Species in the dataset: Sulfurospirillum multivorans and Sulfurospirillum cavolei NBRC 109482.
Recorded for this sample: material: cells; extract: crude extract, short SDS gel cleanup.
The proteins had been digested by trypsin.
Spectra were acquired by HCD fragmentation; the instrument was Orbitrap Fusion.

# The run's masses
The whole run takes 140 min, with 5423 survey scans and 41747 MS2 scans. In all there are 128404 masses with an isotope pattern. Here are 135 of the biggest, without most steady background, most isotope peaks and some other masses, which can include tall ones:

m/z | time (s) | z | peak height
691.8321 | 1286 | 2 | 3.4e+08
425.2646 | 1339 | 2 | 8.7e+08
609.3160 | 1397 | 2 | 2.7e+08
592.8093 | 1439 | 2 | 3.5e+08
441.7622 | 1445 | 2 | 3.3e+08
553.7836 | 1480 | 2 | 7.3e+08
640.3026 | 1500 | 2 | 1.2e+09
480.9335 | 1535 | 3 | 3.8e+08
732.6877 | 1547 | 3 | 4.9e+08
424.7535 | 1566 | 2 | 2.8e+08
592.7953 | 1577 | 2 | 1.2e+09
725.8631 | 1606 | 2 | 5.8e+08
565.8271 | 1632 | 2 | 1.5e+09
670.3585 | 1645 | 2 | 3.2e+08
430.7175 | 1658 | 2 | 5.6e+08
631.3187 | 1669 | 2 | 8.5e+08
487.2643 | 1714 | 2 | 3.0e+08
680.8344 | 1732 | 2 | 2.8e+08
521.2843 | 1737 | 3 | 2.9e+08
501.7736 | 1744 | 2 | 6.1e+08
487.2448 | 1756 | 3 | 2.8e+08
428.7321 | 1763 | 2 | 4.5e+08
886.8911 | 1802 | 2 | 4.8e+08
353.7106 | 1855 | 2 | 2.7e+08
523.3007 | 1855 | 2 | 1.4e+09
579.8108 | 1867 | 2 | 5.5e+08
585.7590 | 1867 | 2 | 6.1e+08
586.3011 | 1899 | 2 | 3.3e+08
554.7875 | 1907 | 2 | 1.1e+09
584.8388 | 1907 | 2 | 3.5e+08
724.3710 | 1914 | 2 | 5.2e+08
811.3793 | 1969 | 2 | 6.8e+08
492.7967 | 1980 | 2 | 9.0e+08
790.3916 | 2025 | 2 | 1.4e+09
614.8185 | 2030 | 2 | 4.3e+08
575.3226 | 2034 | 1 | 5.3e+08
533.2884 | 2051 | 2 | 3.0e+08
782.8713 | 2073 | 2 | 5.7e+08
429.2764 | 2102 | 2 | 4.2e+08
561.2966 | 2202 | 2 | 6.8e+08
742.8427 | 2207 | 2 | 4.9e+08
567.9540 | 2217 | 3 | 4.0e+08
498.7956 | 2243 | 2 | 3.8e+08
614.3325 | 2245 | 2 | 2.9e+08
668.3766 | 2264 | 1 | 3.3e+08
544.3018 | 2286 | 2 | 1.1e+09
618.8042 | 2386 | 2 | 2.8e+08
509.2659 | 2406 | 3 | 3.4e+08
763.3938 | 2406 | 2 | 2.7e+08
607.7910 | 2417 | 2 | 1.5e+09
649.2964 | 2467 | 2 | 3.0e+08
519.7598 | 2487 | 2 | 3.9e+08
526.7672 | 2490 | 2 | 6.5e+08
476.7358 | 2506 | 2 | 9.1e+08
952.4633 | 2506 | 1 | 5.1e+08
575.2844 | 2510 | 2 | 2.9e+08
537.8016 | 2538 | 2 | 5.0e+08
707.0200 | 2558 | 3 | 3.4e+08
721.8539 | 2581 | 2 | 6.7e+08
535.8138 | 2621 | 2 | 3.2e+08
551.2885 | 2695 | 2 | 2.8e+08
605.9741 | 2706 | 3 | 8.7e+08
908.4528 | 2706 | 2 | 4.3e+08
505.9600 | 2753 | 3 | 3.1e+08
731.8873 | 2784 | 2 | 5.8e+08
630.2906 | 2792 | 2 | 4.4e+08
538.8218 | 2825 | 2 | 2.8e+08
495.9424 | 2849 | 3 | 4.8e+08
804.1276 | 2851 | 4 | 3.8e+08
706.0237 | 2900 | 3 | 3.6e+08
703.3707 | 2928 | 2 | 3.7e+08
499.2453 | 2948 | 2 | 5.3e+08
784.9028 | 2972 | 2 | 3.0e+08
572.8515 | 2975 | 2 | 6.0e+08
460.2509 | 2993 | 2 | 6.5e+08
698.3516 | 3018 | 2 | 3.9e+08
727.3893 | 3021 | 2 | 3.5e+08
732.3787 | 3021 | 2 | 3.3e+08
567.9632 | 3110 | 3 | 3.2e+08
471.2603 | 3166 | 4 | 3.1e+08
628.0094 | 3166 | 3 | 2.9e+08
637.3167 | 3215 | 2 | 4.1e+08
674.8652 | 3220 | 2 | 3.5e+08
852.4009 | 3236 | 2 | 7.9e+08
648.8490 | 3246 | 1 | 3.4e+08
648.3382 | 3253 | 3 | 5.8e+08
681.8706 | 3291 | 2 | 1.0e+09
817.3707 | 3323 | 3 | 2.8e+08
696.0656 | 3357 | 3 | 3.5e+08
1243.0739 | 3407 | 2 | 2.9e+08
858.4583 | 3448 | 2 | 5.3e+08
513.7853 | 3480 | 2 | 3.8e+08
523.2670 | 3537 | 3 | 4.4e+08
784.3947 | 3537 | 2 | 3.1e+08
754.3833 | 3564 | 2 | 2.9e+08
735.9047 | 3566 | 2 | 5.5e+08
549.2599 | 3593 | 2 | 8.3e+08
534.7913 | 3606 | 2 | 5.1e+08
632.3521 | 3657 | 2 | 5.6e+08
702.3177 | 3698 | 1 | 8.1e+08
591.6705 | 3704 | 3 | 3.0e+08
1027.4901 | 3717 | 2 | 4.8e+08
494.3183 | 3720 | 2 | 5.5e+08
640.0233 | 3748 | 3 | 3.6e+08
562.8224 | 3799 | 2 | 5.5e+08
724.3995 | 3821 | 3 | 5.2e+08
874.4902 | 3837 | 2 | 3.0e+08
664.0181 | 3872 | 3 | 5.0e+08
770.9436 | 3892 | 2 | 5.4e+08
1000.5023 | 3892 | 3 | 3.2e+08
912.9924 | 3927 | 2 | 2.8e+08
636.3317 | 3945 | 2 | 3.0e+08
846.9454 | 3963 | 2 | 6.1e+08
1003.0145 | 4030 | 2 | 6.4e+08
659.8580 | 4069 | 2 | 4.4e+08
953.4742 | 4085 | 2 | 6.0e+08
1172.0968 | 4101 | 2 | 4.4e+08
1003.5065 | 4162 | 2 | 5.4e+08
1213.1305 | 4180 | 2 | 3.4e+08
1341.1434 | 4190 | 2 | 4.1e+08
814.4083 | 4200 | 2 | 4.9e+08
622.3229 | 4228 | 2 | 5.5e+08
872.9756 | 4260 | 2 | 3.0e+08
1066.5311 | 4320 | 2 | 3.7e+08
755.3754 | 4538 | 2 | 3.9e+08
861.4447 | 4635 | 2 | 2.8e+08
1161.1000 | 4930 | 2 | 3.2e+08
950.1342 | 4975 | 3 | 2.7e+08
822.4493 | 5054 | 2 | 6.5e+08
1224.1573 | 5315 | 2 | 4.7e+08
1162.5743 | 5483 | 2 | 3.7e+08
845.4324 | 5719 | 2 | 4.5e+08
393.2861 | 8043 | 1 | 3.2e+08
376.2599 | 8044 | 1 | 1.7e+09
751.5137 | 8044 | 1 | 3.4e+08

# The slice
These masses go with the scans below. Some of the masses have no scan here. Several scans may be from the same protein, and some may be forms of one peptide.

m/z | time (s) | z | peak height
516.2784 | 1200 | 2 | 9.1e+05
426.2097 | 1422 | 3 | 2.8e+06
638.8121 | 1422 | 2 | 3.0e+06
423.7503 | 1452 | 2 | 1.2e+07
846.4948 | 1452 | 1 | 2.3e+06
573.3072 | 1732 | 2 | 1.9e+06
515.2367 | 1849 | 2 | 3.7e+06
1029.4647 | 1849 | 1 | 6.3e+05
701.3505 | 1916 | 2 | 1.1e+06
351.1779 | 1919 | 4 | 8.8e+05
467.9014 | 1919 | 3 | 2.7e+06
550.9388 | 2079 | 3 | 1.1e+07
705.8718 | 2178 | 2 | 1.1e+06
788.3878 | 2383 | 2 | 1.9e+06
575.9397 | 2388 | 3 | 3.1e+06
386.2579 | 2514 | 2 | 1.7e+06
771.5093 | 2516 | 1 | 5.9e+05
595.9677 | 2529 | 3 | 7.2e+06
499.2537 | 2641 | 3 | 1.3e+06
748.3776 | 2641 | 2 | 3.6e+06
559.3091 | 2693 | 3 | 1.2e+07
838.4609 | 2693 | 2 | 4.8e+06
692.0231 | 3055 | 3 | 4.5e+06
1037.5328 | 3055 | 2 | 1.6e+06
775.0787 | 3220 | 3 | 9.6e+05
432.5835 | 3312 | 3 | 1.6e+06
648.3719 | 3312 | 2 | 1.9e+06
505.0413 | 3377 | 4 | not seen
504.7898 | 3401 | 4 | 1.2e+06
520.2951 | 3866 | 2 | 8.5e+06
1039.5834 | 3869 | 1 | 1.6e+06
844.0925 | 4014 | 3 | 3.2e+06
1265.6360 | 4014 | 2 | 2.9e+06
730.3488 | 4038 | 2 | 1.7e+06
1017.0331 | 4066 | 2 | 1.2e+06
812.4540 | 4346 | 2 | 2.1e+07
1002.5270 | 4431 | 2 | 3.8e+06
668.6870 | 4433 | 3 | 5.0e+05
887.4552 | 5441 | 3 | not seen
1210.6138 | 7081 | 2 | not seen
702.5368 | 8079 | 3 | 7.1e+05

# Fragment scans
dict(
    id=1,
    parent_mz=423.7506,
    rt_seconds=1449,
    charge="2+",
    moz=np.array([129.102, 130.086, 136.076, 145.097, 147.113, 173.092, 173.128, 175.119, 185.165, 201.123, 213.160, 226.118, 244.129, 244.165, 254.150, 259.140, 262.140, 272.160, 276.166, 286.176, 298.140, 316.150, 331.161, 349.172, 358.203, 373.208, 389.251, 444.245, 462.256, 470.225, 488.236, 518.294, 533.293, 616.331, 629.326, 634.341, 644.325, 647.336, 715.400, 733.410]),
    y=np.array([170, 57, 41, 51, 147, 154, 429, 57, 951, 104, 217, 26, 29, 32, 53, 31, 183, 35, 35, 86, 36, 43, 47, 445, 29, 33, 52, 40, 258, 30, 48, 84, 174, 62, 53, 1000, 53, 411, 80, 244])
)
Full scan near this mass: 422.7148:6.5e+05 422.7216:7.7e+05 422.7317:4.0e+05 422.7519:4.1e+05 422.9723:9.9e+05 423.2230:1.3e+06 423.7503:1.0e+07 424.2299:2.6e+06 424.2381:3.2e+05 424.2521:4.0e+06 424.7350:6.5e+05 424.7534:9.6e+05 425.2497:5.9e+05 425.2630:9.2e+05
Sequence: IVTALSDK (confidence 0.99)
Matched peaks:
mz,ion
147.11,y1
262.14,y2
349.17,y3
462.26,y4
533.29,y5
634.34,y6
733.41,y7
213.16,b2
129.10,y1-H2O
130.09,y1-NH3
244.13,y2-H2O
331.16,y3-H2O
444.25,y4-H2O
616.33,y6-H2O
715.40,y7-H2O
358.20,y7-H2O^2+
185.17,a2
145.10,internal-TA-CO
173.09,internal-TA
173.13,internal-VT-CO
201.12,internal-VT
254.15,internal-VTA-H2O
272.16,internal-VTA
286.18,internal-TAL
298.14,internal-LSD-H2O
316.15,internal-LSD
373.21,internal-TALS

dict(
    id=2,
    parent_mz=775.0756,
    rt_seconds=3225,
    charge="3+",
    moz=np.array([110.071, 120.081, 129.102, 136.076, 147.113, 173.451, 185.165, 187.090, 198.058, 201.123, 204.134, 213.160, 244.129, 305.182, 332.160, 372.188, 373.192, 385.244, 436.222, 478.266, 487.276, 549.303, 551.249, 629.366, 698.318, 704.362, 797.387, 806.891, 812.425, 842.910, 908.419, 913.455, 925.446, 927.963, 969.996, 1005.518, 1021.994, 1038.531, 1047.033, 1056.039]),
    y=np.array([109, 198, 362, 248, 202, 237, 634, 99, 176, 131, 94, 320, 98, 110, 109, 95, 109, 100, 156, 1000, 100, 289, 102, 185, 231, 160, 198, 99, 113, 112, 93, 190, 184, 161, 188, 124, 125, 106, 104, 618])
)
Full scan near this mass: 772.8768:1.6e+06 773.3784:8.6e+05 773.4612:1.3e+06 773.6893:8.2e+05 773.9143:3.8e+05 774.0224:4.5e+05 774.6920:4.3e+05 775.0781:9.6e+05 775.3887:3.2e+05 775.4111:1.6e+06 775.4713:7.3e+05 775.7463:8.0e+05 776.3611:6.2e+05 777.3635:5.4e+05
Sequence: IVTALSDKKAEEIQVFDMTGK (confidence 0.99)
Matched peaks:
mz,ion
147.11,y1
204.13,y2
305.18,y3
436.22,y4
551.25,y5
698.32,y6
797.39,y7
925.45,y8
1038.53,y9
812.43,y14^2+
913.46,y16^2+
970.00,y17^2+
1005.52,y18^2+
1056.04,y19^2+
704.36,y19^3+
213.16,b2
385.24,b4
129.10,y1-H2O
908.42,y8-NH3
1047.03,y19-H2O^2+
185.17,a2
201.12,internal-VT
244.13,internal-DK
120.08,imm F

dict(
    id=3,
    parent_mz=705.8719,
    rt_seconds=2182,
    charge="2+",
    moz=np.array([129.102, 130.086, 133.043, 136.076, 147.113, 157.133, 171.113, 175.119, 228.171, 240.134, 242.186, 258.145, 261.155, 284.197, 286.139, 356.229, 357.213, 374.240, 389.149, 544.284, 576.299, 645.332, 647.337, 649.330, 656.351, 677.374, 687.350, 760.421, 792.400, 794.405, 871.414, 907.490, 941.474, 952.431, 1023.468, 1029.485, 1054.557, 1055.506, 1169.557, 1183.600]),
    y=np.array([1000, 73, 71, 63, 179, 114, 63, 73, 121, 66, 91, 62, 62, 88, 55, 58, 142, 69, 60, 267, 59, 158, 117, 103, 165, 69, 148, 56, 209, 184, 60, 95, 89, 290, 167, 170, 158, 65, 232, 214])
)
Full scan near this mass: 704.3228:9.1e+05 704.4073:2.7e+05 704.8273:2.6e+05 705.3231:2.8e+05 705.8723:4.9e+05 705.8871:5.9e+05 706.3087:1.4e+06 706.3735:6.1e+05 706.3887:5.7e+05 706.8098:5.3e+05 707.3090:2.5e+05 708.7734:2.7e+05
Sequence: LKNNFFASDQVK (confidence 0.99)
Matched peaks:
mz,ion
147.11,y1
374.24,y3
576.30,y5
647.34,y6
794.41,y7
941.47,y8
1055.51,y9
1169.56,y10
649.33,y11^2+
242.19,b2
356.23,b3
129.10,y1-H2O
130.09,y1-NH3
228.17,y2-H2O
357.21,y3-NH3
Another precursor seems to contribute: IDC[Carbamidomethyl]AC[Carbamidomethyl]FTPNTGR, 2+, precursor 706.31. Ions: y1 175.12, b3 389.15, y5 544.28, y6 645.33, y7 792.40, y8 952.43, y9 1023.47

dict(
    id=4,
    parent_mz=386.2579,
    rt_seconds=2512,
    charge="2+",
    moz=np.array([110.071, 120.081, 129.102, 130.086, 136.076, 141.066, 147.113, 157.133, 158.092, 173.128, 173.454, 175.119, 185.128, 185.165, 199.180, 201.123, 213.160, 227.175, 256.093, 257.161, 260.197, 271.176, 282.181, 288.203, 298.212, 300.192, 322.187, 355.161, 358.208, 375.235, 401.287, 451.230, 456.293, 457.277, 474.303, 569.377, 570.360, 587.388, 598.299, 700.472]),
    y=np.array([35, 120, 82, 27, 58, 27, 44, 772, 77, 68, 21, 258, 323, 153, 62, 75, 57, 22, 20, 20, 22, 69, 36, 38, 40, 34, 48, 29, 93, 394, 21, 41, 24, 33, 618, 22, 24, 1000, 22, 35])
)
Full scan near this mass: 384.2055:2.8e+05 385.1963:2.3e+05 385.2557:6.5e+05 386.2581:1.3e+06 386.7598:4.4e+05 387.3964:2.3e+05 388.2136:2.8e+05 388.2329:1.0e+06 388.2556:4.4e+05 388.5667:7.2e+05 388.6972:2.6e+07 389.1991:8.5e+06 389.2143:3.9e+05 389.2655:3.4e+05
Sequence: ALLVSIR (confidence 0.99)
Matched peaks:
mz,ion
175.12,y1
288.20,y2
375.24,y3
474.30,y4
587.39,y5
700.47,y6
185.13,b2
298.21,b3
158.09,y1-NH3
271.18,y2-NH3
358.21,y3-NH3
456.29,y4-H2O
457.28,y4-NH3
569.38,y5-H2O
570.36,y5-NH3
157.13,a2
173.13,internal-SI-CO
185.17,internal-LV-CO
199.18,internal-LL-CO
201.12,internal-SI
213.16,internal-LV
227.18,internal-LL
282.18,internal-LVS-H2O
300.19,internal-LVS

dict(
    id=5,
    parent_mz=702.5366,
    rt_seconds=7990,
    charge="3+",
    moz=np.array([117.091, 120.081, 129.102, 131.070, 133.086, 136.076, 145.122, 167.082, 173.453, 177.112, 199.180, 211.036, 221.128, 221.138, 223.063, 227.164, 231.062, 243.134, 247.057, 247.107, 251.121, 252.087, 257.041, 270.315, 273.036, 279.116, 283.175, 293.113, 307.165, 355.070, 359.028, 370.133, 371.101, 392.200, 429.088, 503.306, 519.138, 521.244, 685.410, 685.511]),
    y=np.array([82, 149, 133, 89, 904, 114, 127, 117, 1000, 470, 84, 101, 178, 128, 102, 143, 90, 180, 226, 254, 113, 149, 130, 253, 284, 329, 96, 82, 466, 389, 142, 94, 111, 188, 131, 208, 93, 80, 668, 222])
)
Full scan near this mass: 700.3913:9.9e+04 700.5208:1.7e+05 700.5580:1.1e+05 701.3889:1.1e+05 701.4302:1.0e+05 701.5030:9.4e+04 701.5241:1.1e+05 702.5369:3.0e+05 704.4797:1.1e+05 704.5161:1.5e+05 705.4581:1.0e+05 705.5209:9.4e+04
Sequence: no reliable match

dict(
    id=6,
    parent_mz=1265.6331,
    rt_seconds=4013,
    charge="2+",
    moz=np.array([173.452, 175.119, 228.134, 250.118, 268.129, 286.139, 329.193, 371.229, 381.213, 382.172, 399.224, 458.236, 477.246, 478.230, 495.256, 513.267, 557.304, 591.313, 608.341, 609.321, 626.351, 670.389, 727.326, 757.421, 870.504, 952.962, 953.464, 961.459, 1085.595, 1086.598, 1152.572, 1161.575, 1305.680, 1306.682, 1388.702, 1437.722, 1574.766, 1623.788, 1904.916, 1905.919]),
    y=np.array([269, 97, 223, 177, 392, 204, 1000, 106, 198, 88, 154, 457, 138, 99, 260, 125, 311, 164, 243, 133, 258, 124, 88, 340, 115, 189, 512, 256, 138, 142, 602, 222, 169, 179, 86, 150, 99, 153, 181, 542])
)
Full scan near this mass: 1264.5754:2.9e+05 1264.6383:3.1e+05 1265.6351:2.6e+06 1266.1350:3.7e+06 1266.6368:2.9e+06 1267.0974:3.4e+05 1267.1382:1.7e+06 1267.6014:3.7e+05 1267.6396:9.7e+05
Sequence: LNPSTLPNAGEMGYSQISIVEPGR (confidence 0.99)
Matched peaks:
mz,ion
175.12,y1
329.19,y3
458.24,y4
557.30,y5
670.39,y6
757.42,y7
870.50,y8
1085.60,y10
1305.68,y12
1904.92,y18
952.96,y18^2+
228.13,b2
513.27,b5
626.35,b6
495.26,b5-H2O
608.34,b6-H2O
609.32,b6-NH3
268.13,internal-PST-H2O
286.14,internal-PST
399.22,internal-PSTL
1086.60,y10 iso1
1306.68,y12 iso1

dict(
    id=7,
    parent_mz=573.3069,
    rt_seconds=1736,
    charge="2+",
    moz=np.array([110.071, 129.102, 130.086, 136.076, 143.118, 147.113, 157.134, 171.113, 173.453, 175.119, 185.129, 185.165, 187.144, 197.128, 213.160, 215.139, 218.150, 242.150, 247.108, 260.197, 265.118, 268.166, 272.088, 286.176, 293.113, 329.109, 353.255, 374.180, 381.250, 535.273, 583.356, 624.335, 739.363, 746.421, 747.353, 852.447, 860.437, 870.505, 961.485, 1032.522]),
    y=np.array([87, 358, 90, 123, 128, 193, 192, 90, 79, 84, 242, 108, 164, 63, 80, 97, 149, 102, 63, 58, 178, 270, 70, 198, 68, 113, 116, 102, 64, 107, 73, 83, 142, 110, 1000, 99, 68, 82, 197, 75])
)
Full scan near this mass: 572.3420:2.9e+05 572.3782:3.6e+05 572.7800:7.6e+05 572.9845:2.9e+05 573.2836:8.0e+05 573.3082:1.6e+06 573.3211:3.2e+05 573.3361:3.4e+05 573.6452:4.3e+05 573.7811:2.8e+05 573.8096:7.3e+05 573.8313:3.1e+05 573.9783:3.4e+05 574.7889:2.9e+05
Sequence: IATIPDTASEK (confidence 0.99)
Matched peaks:
mz,ion
147.11,y1
535.27,y5
747.35,y7
374.18,y7^2+
860.44,y8
961.49,y9
1032.52,y10
185.13,b2
286.18,b3
129.10,y1-H2O
130.09,y1-NH3
268.17,b3-H2O
381.25,b4-H2O
852.45,b9-H2O
157.13,a2
187.14,internal-TI-CO
197.13,internal-TI-H2O
215.14,internal-TI

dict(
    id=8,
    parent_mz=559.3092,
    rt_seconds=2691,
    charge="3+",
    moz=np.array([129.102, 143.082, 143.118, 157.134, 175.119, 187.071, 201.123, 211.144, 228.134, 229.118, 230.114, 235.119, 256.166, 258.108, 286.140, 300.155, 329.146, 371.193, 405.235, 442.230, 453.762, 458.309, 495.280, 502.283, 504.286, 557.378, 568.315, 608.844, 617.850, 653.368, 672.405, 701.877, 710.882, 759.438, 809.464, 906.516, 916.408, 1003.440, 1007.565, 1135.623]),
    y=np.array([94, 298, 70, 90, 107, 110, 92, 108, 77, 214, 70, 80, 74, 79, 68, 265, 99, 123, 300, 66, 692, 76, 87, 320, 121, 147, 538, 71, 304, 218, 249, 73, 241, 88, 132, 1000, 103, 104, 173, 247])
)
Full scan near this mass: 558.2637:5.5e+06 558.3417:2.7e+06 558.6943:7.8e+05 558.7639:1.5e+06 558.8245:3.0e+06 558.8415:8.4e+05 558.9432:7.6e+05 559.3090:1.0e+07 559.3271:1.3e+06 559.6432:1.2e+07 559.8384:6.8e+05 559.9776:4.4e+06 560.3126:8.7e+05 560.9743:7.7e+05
Sequence: AALDAVGATPHDVVIAR (confidence 0.99)
Matched peaks:
mz,ion
175.12,y1
458.31,y4
557.38,y5
672.41,y6
809.46,y7
405.24,y7^2+
906.52,y8
453.76,y8^2+
1007.57,y9
504.29,y9^2+
1135.62,y11
568.32,y11^2+
617.85,y12^2+
653.37,y13^2+
710.88,y14^2+
143.08,b2
256.17,b3
371.19,b4
442.23,b5
495.28,y9-H2O^2+
608.84,y12-H2O^2+
701.88,y14-H2O^2+
187.07,internal-DA
201.12,internal-LD-CO
228.13,internal-AVG
229.12,internal-LD
230.11,internal-GAT
235.12,internal-PH
286.14,internal-DAV
300.16,internal-ALD

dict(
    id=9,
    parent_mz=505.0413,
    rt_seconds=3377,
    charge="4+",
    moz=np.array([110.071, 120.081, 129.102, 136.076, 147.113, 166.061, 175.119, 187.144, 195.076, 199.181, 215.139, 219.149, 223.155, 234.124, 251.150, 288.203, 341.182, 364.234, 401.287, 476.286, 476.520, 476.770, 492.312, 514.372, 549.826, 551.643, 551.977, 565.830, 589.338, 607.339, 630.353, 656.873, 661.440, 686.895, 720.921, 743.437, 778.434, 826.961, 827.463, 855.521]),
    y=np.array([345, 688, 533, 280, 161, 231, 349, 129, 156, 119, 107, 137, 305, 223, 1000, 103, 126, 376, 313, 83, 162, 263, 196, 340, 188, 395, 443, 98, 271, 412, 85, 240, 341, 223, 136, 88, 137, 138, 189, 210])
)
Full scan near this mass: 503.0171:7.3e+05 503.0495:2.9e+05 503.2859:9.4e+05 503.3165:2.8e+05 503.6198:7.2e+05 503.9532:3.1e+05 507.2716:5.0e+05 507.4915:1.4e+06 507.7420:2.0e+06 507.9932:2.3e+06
Sequence: LHLPDKVDDKGHFIILR at M+1 (confidence 0.99)
Matched peaks:
mz,ion
175.12,y1
288.20,y2
401.29,y3
514.37,y4
661.44,y5
855.52,y7
492.31,y8^2+
549.83,y9^2+
607.34,y10^2+
656.87,y11^2+
720.92,y12^2+
778.43,y13^2+
826.96,y14^2+
551.64,y14^3+
589.34,y15^3+
476.52,y16^4+
251.15,b2
364.23,b3
223.16,a2
341.18,internal-PDK
110.07,imm H
120.08,imm F
476.77,y16^4+ iso1
551.98,y14^3+ iso1
827.46,y14^2+ iso1

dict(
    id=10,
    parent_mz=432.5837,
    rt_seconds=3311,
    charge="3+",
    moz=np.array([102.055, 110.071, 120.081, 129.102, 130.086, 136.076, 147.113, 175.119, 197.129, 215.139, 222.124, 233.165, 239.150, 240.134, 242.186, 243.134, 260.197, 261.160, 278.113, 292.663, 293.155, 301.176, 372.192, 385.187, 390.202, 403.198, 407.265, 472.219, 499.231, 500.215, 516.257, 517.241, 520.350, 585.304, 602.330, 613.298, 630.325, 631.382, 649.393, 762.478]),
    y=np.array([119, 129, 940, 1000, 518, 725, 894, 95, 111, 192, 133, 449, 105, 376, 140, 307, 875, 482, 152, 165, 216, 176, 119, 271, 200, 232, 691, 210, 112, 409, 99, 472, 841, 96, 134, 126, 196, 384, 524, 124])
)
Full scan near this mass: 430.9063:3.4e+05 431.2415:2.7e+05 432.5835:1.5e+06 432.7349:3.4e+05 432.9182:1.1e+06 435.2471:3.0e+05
Sequence: QKYNLELFLK (confidence 0.99)
Matched peaks:
mz,ion
147.11,y1
260.20,y2
407.27,y3
520.35,y4
649.39,y5
762.48,y6
129.10,y1-H2O
130.09,y1-NH3
242.19,y2-H2O
631.38,y5-H2O
239.15,b2-H2O
240.13,b2-NH3
120.08,b2-H2O^2+
403.20,b3-NH3
516.26,b4-H2O
517.24,b4-NH3
630.33,b5-NH3
215.14,internal-LE-CO
233.17,internal-LF-CO
243.13,internal-LE
261.16,internal-LF
278.11,internal-YN
372.19,internal-ELF-H2O
390.20,internal-ELF
102.06,imm E
136.08,imm Y

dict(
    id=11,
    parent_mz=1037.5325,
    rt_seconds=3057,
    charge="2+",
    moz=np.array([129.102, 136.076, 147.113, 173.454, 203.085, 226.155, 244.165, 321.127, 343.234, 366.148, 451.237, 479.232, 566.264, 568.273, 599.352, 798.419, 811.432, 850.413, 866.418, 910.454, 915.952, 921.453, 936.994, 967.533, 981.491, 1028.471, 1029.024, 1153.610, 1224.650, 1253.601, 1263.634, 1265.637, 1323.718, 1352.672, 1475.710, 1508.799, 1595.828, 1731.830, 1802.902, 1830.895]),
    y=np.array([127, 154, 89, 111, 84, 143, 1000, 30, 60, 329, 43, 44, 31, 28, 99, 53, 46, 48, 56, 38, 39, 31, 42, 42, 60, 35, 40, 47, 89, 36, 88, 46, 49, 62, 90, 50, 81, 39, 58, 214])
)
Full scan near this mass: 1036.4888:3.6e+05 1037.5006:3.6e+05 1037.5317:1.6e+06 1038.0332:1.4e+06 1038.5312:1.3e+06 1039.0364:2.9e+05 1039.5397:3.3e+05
Sequence: MAYISGQVAWRPDGQAVPK (confidence 0.99)
Matched peaks:
mz,ion
147.11,y1
244.17,y2
343.23,y3
599.35,y6
811.43,y8
967.53,y9
1153.61,y10
1224.65,y11
1323.72,y12
1508.80,y14
1595.83,y15
798.42,y15^2+
203.09,b2
366.15,b3
479.23,b4
566.26,b5
850.41,b8
921.45,b9
1263.63,b11
1475.71,b13
1731.83,b16
866.42,b16^2+
1830.90,b17
915.95,b17^2+
129.10,y1-H2O
226.16,y2-H2O
451.24,a4
1802.90,a17
1029.02,precursor-NH3^2+
568.27,internal-PDGQAV
136.08,imm Y

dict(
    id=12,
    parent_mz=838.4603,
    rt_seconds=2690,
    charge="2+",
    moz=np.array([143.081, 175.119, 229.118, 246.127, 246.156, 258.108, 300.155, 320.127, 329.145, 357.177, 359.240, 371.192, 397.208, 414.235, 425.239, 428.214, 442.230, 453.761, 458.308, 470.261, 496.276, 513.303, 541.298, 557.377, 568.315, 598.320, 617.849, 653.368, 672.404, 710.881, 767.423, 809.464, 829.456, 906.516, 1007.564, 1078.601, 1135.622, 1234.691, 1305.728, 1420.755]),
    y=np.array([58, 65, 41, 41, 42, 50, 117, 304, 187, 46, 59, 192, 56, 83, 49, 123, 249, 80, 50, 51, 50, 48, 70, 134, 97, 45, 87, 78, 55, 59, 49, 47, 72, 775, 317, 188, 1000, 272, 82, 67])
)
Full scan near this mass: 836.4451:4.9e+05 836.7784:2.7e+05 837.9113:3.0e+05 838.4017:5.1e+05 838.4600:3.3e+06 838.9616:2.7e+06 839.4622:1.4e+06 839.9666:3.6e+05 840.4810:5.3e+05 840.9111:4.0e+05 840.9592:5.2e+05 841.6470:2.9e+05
The same neutral mass as scan 8, in a different charge state and at about the same time. The peaks in common include scan 8's y8, y8^2+, y9, y11, y11^2+, y12^2+, y13^2+ and y14^2+.
Sequence: AALDAVGATPHDVVIAR (confidence 0.99)
Matched peaks:
mz,ion
175.12,y1
246.16,y2
359.24,y3
458.31,y4
557.38,y5
672.40,y6
809.46,y7
906.52,y8
453.76,y8^2+
1007.56,y9
1078.60,y10
1135.62,y11
568.32,y11^2+
1234.69,y12
617.85,y12^2+
1305.73,y13
653.37,y13^2+
1420.76,y14
710.88,y14^2+
767.42,y15^2+
143.08,b2
371.19,b4
442.23,b5
541.30,b6
598.32,b7
414.24,a5
513.30,a6
829.46,precursor-H2O^2+
229.12,internal-LD
300.16,internal-ALD

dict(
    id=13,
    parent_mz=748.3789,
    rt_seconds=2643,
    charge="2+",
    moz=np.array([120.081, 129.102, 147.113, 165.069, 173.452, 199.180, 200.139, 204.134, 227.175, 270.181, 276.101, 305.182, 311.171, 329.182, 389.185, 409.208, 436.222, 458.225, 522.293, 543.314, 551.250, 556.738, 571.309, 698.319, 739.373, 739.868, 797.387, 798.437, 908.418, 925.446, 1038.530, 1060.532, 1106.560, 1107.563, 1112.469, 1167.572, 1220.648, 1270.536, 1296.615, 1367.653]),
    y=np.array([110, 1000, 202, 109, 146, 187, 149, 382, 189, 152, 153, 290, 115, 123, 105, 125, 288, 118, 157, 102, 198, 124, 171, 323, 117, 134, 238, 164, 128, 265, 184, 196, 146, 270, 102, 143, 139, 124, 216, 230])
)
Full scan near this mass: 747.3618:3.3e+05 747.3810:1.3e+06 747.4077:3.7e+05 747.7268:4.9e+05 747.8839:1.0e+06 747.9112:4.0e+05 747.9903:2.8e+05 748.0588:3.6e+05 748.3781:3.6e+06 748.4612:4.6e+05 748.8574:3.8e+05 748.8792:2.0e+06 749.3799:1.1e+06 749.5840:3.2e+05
Compared with scan 2, the neutral mass is about 827.46 Da lighter. Recurring here: scan 2's y2, y3, y4, y5, y6, y7, y8 and y9.
Sequence: KAEEIQVFDMTGK (confidence 0.99)
Matched peaks:
mz,ion
147.11,y1
204.13,y2
305.18,y3
436.22,y4
551.25,y5
698.32,y6
797.39,y7
925.45,y8
1038.53,y9
1167.57,y10
1296.62,y11
1367.65,y12
200.14,b2
329.18,b3
458.23,b4
571.31,b5
798.44,b7
1060.53,b9
129.10,y1-H2O
908.42,y8-NH3
311.17,b3-H2O
543.31,a5
739.37,precursor-H2O^2+
739.87,precursor-NH3^2+
120.08,imm F

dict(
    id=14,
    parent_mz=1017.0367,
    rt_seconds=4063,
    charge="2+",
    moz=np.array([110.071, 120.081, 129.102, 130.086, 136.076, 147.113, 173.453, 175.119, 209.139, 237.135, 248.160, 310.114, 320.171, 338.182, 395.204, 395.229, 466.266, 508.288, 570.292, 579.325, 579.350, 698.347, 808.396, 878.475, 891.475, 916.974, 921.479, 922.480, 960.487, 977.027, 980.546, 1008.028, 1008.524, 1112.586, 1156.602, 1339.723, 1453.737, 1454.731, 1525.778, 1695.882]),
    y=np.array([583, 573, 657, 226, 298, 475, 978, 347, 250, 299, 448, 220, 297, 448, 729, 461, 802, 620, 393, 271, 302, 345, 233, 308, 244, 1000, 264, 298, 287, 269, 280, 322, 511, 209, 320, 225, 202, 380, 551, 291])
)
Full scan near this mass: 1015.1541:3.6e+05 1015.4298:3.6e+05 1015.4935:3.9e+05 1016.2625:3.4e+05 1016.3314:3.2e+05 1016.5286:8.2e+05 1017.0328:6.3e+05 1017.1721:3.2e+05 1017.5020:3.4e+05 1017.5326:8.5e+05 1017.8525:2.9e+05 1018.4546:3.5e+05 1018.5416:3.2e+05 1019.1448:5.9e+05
Sequence: LSHGIADNLMTQTAIAFTK at M+1 (confidence 0.90)
Matched peaks:
mz,ion
147.11,y1
248.16,y2
395.23,y3
466.27,y4
579.35,y5
980.55,y9
338.18,b3
395.20,b4
508.29,b5
579.33,b6
808.40,b8
921.48,b9
129.10,y1-H2O
130.09,y1-NH3
320.17,b3-H2O
110.07,imm H
120.08,imm F
922.48,b9 iso1

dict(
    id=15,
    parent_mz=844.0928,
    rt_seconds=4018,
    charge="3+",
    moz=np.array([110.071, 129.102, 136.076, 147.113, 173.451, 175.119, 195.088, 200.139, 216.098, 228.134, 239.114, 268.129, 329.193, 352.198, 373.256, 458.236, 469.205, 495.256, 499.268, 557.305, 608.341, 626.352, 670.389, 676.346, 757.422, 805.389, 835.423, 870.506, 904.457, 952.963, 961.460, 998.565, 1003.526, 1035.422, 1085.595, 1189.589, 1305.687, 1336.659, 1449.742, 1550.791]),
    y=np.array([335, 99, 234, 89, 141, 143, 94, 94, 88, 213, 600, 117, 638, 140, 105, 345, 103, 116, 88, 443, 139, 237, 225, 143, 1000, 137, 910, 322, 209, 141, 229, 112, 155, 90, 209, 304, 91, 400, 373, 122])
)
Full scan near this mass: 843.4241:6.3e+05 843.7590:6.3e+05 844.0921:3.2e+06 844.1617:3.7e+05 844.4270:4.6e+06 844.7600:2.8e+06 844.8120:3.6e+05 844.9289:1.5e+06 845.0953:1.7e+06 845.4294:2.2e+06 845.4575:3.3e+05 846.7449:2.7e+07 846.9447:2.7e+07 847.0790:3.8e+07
Same neutral mass as scan 6, at another charge and at about the same time. Recurring here: scan 6's y4, y5, y6, y7, y8, y10, y12 and y18^2+.
Sequence: LNPSTLPNAGEMGYSQISIVEPGR (confidence 0.99)
Matched peaks:
mz,ion
175.12,y1
329.19,y3
458.24,y4
557.31,y5
670.39,y6
757.42,y7
870.51,y8
998.57,y9
1085.60,y10
1305.69,y12
952.96,y18^2+
228.13,b2
626.35,b6
495.26,b5-H2O
608.34,b6-H2O
200.14,a2
216.10,internal-SQ
469.21,internal-PNAGE
136.08,imm Y

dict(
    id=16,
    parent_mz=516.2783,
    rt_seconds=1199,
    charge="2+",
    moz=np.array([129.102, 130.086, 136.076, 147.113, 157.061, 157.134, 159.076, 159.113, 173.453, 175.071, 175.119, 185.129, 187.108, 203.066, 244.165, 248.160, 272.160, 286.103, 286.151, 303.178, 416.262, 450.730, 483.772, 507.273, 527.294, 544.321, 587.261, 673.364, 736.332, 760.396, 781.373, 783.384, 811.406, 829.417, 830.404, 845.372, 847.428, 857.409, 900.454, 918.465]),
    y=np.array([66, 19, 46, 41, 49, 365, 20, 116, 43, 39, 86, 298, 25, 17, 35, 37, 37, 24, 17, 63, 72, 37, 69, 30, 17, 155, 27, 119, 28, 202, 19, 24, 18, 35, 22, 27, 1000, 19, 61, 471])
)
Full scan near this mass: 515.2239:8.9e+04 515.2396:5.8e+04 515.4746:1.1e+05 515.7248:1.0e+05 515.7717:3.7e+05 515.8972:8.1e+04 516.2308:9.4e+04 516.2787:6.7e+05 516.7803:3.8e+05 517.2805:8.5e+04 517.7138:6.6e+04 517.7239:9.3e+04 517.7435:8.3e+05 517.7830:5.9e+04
Sequence: IASSEQLQR (confidence 0.99)
Matched peaks:
mz,ion
175.12,y1
303.18,y2
416.26,y3
544.32,y4
673.36,y5
760.40,y6
847.43,y7
918.47,y8
185.13,b2
272.16,b3
286.15,y2-NH3
527.29,y4-NH3
829.42,y7-H2O
830.40,y7-NH3
900.45,y8-H2O
450.73,y8-H2O^2+
157.13,a2
244.17,a3
507.27,precursor-H2O^2+
157.06,internal-SS-H2O
159.08,internal-AS
175.07,internal-SS

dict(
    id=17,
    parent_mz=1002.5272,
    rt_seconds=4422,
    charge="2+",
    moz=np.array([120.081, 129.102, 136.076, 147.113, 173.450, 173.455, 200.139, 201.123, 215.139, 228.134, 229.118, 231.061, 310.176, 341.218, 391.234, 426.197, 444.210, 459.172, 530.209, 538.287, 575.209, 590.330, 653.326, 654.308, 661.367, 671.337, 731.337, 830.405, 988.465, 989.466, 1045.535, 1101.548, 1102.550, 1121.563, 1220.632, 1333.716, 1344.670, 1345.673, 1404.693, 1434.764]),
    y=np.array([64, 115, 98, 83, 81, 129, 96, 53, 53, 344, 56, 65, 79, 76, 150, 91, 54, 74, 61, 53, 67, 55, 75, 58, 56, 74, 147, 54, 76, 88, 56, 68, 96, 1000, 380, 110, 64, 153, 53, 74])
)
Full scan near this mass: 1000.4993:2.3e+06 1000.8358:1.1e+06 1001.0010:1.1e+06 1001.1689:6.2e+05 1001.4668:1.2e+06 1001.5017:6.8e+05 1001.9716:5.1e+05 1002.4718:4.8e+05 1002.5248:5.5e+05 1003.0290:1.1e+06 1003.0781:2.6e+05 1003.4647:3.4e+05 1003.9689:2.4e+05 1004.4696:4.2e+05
Sequence: LNINDTIVPSFEAAQPFK (confidence 0.99)
Matched peaks:
mz,ion
147.11,y1
391.23,y3
590.33,y5
661.37,y6
1121.56,y10
1220.63,y11
1333.72,y12
1434.76,y13
228.13,b2
341.22,b3
671.34,b6
129.10,y1-H2O
653.33,b6-H2O
654.31,b6-NH3
200.14,a2
215.14,internal-TI
444.21,internal-INDT
120.08,imm F

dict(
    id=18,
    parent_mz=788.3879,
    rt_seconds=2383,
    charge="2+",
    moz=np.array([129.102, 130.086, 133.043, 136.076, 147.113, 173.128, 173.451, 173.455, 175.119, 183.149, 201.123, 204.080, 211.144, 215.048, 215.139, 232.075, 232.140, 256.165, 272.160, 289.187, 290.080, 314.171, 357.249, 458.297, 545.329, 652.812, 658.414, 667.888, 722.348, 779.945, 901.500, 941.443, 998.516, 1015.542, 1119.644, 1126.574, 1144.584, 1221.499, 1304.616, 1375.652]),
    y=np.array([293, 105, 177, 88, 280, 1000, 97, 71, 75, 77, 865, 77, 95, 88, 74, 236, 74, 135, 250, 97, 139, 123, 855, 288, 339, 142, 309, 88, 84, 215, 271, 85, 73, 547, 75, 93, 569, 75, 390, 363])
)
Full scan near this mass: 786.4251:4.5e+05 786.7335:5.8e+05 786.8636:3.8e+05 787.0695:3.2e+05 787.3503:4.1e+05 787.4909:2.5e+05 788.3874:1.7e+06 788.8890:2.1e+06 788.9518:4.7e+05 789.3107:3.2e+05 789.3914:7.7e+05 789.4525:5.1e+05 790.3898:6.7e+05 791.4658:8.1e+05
Sequence: SLAC[Carbamidomethyl]ENNELSTPIK (confidence 0.99)
Matched peaks:
mz,ion
147.11,y1
357.25,y3
458.30,y4
545.33,y5
658.41,y6
901.50,y8
1015.54,y9
1144.58,y10
1304.62,y11
652.81,y11^2+
1375.65,y12
201.12,b2
272.16,b3
129.10,y1-H2O
130.09,y1-NH3
998.52,y9-NH3
1126.57,y10-H2O
173.13,a2
183.15,internal-PI-CO
204.08,internal-AC[Carbamidomethyl]-CO
211.14,internal-PI
232.08,internal-AC[Carbamidomethyl]
290.08,internal-C[Carbamidomethyl]E
133.04,imm C(cam)

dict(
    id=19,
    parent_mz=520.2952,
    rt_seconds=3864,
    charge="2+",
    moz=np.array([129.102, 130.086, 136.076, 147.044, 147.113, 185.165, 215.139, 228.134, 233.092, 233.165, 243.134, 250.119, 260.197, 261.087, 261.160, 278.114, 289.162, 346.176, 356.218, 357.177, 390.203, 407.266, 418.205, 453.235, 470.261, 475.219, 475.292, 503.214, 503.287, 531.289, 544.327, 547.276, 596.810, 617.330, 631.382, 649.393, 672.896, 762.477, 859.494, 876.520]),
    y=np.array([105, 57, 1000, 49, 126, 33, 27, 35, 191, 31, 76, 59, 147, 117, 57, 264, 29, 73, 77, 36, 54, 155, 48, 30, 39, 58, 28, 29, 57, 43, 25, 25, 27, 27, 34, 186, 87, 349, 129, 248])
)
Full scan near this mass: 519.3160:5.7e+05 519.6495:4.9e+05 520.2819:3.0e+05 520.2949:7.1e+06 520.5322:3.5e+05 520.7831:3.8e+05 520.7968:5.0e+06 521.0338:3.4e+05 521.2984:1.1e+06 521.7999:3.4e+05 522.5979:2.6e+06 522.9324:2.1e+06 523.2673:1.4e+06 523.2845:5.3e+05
Compared with scan 10, this peptide measures about 256.15 Da lighter. The peaks in common include scan 10's y1, y2, y3, y5 and y6.
Sequence: YNLELFLK (confidence 0.99)
Matched peaks:
mz,ion
147.11,y1
260.20,y2
407.27,y3
649.39,y5
762.48,y6
876.52,y7
278.11,b2
129.10,y1-H2O
130.09,y1-NH3
631.38,y5-H2O
859.49,y7-NH3
261.09,b2-NH3
503.21,b4-NH3
250.12,a2
215.14,internal-LE-CO
228.13,internal-NL
233.17,internal-LF-CO
243.13,internal-LE
261.16,internal-LF
356.22,internal-LEL
357.18,internal-NLE
390.20,internal-ELF
470.26,internal-NLEL
503.29,internal-LELF
136.08,imm Y

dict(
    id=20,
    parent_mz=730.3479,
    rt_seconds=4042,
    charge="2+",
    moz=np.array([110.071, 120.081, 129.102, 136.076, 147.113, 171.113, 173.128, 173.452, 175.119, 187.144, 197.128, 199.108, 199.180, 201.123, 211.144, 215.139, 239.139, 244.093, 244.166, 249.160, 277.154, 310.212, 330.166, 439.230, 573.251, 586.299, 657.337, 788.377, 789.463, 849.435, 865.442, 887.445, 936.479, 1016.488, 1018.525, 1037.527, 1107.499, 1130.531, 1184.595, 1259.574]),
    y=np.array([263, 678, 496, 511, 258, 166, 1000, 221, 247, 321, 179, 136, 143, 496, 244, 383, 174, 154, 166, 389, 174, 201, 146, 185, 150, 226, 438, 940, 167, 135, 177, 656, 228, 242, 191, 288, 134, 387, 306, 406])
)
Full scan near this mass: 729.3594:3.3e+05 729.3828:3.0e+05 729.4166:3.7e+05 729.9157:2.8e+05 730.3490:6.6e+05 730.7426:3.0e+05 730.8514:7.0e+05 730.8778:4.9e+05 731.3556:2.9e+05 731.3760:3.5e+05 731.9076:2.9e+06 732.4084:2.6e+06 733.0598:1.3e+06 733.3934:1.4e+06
Sequence: SIENEVMAFYTR (confidence 0.99)
Matched peaks:
mz,ion
175.12,y1
439.23,y3
586.30,y4
657.34,y5
788.38,y6
887.45,y7
1016.49,y8
1130.53,y9
1259.57,y10
201.12,b2
330.17,b3
573.25,b5
173.13,a2
244.09,internal-EN
120.08,imm F
136.08,imm Y

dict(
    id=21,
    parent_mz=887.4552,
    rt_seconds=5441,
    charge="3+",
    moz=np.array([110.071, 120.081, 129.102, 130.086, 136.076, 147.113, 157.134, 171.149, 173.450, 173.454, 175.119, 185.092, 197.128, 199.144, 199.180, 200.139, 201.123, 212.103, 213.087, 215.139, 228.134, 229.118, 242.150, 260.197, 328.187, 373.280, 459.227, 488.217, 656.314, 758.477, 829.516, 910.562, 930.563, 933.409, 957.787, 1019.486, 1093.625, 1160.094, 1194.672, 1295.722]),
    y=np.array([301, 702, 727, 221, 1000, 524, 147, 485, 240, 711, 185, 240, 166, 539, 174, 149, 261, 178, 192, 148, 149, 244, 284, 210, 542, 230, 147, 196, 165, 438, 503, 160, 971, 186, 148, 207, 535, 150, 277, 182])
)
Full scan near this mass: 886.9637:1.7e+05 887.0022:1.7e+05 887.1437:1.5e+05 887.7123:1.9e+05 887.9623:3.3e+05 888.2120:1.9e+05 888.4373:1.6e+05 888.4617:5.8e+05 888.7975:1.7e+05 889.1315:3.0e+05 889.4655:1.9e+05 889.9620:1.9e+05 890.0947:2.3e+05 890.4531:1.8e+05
Sequence: not identified

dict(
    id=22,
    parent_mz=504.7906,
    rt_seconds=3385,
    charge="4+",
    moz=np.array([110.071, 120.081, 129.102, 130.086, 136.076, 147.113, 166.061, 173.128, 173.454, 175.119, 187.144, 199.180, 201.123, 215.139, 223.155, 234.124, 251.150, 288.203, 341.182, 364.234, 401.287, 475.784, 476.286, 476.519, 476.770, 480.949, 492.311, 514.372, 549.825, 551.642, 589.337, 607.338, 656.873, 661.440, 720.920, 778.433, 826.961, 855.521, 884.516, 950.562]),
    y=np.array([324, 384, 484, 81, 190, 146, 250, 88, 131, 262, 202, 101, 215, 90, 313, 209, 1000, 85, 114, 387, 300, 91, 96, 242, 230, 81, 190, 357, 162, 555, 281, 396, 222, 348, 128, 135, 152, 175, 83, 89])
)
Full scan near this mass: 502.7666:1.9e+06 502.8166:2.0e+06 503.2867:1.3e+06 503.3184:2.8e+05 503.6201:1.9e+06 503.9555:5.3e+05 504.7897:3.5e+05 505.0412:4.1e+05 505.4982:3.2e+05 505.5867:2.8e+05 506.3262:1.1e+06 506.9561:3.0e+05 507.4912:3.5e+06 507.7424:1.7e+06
Sequence: LHLPDKVDDKGHFIILR (confidence 0.99)
Matched peaks:
mz,ion
175.12,y1
288.20,y2
401.29,y3
514.37,y4
661.44,y5
855.52,y7
492.31,y8^2+
549.83,y9^2+
607.34,y10^2+
656.87,y11^2+
720.92,y12^2+
480.95,y12^3+
778.43,y13^2+
826.96,y14^2+
551.64,y14^3+
589.34,y15^3+
476.52,y16^4+
251.15,b2
364.23,b3
223.16,a2
341.18,internal-PDK
110.07,imm H
120.08,imm F
476.77,y16^4+ iso1

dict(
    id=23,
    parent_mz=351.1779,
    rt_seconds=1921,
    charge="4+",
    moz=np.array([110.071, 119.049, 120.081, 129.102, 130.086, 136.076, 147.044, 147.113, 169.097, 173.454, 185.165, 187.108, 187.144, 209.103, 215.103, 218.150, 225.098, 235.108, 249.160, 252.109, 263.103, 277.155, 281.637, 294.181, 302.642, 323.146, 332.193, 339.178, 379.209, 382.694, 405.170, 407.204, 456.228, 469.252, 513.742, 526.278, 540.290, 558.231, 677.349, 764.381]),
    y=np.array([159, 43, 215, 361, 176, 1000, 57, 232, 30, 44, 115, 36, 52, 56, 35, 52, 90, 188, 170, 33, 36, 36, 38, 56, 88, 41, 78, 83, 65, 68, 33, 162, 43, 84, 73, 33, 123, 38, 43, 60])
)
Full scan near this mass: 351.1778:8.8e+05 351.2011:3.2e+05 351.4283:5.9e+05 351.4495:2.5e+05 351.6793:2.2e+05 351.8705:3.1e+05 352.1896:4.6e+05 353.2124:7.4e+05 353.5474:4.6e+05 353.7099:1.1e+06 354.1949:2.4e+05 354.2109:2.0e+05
Sequence: YLVDFSHAHNAK (confidence 0.99)
Matched peaks:
mz,ion
147.11,y1
218.15,y2
332.19,y3
469.25,y4
540.29,y5
677.35,y6
339.18,y6^2+
764.38,y7
382.69,y7^2+
456.23,y8^2+
513.74,y9^2+
277.16,b2
129.10,y1-H2O
130.09,y1-NH3
249.16,a2
187.11,internal-VD-CO
209.10,internal-HA
215.10,internal-VD
225.10,internal-SH
235.11,internal-FS
252.11,internal-HN
263.10,internal-DF
323.15,internal-AHN
110.07,imm H
120.08,imm F
136.08,imm Y

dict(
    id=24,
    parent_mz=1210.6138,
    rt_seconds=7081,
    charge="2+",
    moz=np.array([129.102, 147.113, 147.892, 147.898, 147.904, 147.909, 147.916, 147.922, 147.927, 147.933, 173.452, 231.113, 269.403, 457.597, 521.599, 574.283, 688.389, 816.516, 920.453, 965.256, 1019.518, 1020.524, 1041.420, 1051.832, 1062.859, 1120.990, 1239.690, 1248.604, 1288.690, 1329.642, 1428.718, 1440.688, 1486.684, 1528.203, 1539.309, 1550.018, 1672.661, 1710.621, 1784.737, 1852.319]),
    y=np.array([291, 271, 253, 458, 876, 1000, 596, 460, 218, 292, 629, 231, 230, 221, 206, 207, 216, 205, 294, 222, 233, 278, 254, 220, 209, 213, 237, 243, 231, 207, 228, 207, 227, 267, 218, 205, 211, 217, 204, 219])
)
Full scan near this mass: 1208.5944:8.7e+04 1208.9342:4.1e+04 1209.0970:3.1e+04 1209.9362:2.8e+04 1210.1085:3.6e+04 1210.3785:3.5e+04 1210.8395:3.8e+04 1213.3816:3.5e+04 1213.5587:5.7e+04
Sequence: not identified

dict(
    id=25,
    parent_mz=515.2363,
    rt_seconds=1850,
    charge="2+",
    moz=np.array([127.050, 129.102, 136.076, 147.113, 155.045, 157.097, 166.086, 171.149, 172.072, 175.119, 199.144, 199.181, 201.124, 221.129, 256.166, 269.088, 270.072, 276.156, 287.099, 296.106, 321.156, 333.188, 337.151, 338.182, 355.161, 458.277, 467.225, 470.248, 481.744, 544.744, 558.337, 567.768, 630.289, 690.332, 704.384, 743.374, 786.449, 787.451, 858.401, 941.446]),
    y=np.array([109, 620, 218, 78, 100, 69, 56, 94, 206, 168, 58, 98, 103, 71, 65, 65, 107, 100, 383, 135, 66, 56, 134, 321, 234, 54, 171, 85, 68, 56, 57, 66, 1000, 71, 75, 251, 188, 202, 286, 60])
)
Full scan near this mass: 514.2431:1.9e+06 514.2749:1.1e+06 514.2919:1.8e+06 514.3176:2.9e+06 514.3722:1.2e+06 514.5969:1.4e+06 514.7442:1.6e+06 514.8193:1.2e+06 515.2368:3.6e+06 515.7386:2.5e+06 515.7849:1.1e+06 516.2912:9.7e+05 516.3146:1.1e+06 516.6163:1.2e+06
Sequence: GNDIYEYR (confidence 0.99)
Matched peaks:
mz,ion
175.12,y1
338.18,y2
467.23,y3
630.29,y4
743.37,y5
858.40,y6
172.07,b2
287.10,b3
321.16,y2-NH3
155.05,b2-NH3
269.09,b3-H2O
270.07,b3-NH3
136.08,imm Y

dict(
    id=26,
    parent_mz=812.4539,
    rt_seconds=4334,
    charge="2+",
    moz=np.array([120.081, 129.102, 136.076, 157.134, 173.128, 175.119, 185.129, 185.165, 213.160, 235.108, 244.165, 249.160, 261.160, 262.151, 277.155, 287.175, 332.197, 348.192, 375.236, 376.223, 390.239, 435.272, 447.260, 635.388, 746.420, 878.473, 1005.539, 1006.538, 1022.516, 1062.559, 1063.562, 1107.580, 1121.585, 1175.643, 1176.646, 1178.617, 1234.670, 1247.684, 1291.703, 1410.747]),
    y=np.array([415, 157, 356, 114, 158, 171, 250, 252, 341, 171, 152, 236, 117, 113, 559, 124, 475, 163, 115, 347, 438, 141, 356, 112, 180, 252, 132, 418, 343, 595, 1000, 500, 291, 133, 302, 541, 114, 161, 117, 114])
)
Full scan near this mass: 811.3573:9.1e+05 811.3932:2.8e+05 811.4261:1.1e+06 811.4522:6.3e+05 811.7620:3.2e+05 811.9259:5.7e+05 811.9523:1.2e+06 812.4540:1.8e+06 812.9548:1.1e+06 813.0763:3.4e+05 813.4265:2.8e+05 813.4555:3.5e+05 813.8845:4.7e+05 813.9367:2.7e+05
Sequence: IYLIVGSDSFTALPK (confidence 0.90)
Matched peaks:
mz,ion
244.17,y2
1022.52,y10
1121.59,y11
1234.67,y12
277.16,b2
390.24,b3
129.10,y1-H2O
1178.62,b11-H2O
249.16,a2
120.08,imm F
136.08,imm Y
Another precursor seems to contribute: LAFLATQNEFLLSR, 2+, precursor 811.95. Ions: y1 175.12, b2 185.13, y2 262.15, b3 332.20, y3 375.24, y5 635.39, y7 878.47, y8 1006.54, y9 1107.58, y11 1291.70

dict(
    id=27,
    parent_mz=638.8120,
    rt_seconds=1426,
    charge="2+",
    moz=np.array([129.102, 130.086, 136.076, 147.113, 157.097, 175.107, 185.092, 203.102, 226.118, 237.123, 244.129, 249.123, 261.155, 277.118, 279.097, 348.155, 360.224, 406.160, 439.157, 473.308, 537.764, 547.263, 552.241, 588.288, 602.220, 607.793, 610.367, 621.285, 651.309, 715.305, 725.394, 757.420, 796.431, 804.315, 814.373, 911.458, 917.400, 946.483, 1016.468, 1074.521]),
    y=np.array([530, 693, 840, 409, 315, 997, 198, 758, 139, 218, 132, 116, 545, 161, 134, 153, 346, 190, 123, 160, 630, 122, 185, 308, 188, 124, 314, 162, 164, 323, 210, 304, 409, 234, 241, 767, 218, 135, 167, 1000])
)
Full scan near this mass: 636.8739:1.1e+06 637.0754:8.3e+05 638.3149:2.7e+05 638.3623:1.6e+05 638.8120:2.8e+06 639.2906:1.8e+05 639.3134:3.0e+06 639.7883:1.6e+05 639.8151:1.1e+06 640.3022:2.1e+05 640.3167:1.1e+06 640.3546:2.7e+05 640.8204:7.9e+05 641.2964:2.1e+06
Sequence: TTYDADHIVNK (confidence 0.99)
Matched peaks:
mz,ion
147.11,y1
261.16,y2
360.22,y3
473.31,y4
610.37,y5
725.39,y6
796.43,y7
911.46,y8
1074.52,y9
537.76,y9^2+
588.29,y10^2+
203.10,b2
804.32,b7
917.40,b8
1016.47,b9
129.10,y1-H2O
130.09,y1-NH3
244.13,y2-NH3
185.09,b2-H2O
348.16,b3-H2O
175.11,a2
279.10,internal-YD
439.16,internal-DADH
136.08,imm Y

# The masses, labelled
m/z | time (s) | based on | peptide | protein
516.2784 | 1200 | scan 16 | IASSEQLQR | Extracellular solute-binding protein (A0AA86APM9)
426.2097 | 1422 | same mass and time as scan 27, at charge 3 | TTYDADHIVNK | trkA
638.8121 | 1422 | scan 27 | TTYDADHIVNK | trkA
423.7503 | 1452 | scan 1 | IVTALSDK | nadD
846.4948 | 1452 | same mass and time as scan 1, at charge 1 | IVTALSDK | nadD
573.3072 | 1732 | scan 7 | IATIPDTASEK | Extracellular solute-binding protein (A0AA86APM9)
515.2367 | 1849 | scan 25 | GNDIYEYR | trkA
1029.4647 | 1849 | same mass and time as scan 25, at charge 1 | GNDIYEYR | trkA
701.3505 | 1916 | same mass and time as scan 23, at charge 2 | YLVDFSHAHNAK | trkA
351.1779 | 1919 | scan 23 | YLVDFSHAHNAK | trkA
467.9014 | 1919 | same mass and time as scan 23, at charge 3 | YLVDFSHAHNAK | trkA
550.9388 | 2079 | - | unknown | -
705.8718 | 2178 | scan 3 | LKNNFFASDQVK | trkA
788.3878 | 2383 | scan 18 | SLAC[Carbamidomethyl]ENNELSTPIK | trkA
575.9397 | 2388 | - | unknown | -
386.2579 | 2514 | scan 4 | ALLVSIR | trkA
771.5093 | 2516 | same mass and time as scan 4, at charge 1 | ALLVSIR | trkA
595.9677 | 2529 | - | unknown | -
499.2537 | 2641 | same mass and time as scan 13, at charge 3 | KAEEIQVFDMTGK | nadD
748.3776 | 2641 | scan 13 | KAEEIQVFDMTGK | nadD
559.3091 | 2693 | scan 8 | AALDAVGATPHDVVIAR | Endoribonuclease L-PSP (A0AA86DXY3)
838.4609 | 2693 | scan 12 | AALDAVGATPHDVVIAR | Endoribonuclease L-PSP (A0AA86DXY3)
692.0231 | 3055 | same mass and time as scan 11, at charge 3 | MAYISGQVAWRPDGQAVPK | Endoribonuclease L-PSP (A0AA86DXY3)
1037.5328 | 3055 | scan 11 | MAYISGQVAWRPDGQAVPK | Endoribonuclease L-PSP (A0AA86DXY3)
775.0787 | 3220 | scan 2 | IVTALSDKKAEEIQVFDMTGK | nadD
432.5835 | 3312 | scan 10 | QKYNLELFLK | nadD
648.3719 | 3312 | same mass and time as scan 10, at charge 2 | QKYNLELFLK | nadD
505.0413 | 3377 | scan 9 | LHLPDKVDDKGHFIILR at M+1 | trkA
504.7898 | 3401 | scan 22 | LHLPDKVDDKGHFIILR | trkA
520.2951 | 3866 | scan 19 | YNLELFLK | nadD
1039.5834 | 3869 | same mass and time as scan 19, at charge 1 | YNLELFLK | nadD
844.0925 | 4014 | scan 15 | LNPSTLPNAGEMGYSQISIVEPGR | Endoribonuclease L-PSP (A0AA86DXY3)
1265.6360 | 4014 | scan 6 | LNPSTLPNAGEMGYSQISIVEPGR | Endoribonuclease L-PSP (A0AA86DXY3)
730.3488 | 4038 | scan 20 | SIENEVMAFYTR | nadD
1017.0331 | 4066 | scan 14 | LSHGIADNLMTQTAIAFTK at M+1 | coaBC
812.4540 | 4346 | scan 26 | IYLIVGSDSFTALPK | nadD
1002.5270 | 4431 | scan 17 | LNINDTIVPSFEAAQPFK | trkA
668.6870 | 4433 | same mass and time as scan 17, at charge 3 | LNINDTIVPSFEAAQPFK | trkA
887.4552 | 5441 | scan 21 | unknown | -
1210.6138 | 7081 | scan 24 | unknown | -
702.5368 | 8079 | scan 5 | unknown | -

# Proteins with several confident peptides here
- Scans 1, 2, 10, 13, 19, 20 and 26: 7 peptides of Multifunctional fusion protein (nadD, A0AA86AJS3). These scans cover residues 99-113, 166-177, 187-207 and 271-280 of its 293 residues.
- Scans 3, 4, 9, 17, 18, 22, 23, 25 and 27: 8 peptides of Trk system potassium uptake protein TrkA (trkA, A0AA86DXK3). These scans cover residues 97-108, 111-140, 147-153, 214-227, 278-288 and 391-415 of its 446 residues.
- Scans 6, 8, 11, 12 and 15: 3 peptides of Endoribonuclease L-PSP (SMUL_1282, A0AA86DXY3). These scans cover residues 8-50 and 65-81 of its 135 residues.
- Scans 7 and 16: 2 peptides of Extracellular solute-binding protein (SMUL_2078, A0AA86APM9). These scans cover residues 117-125 and 128-138 of its 228 residues.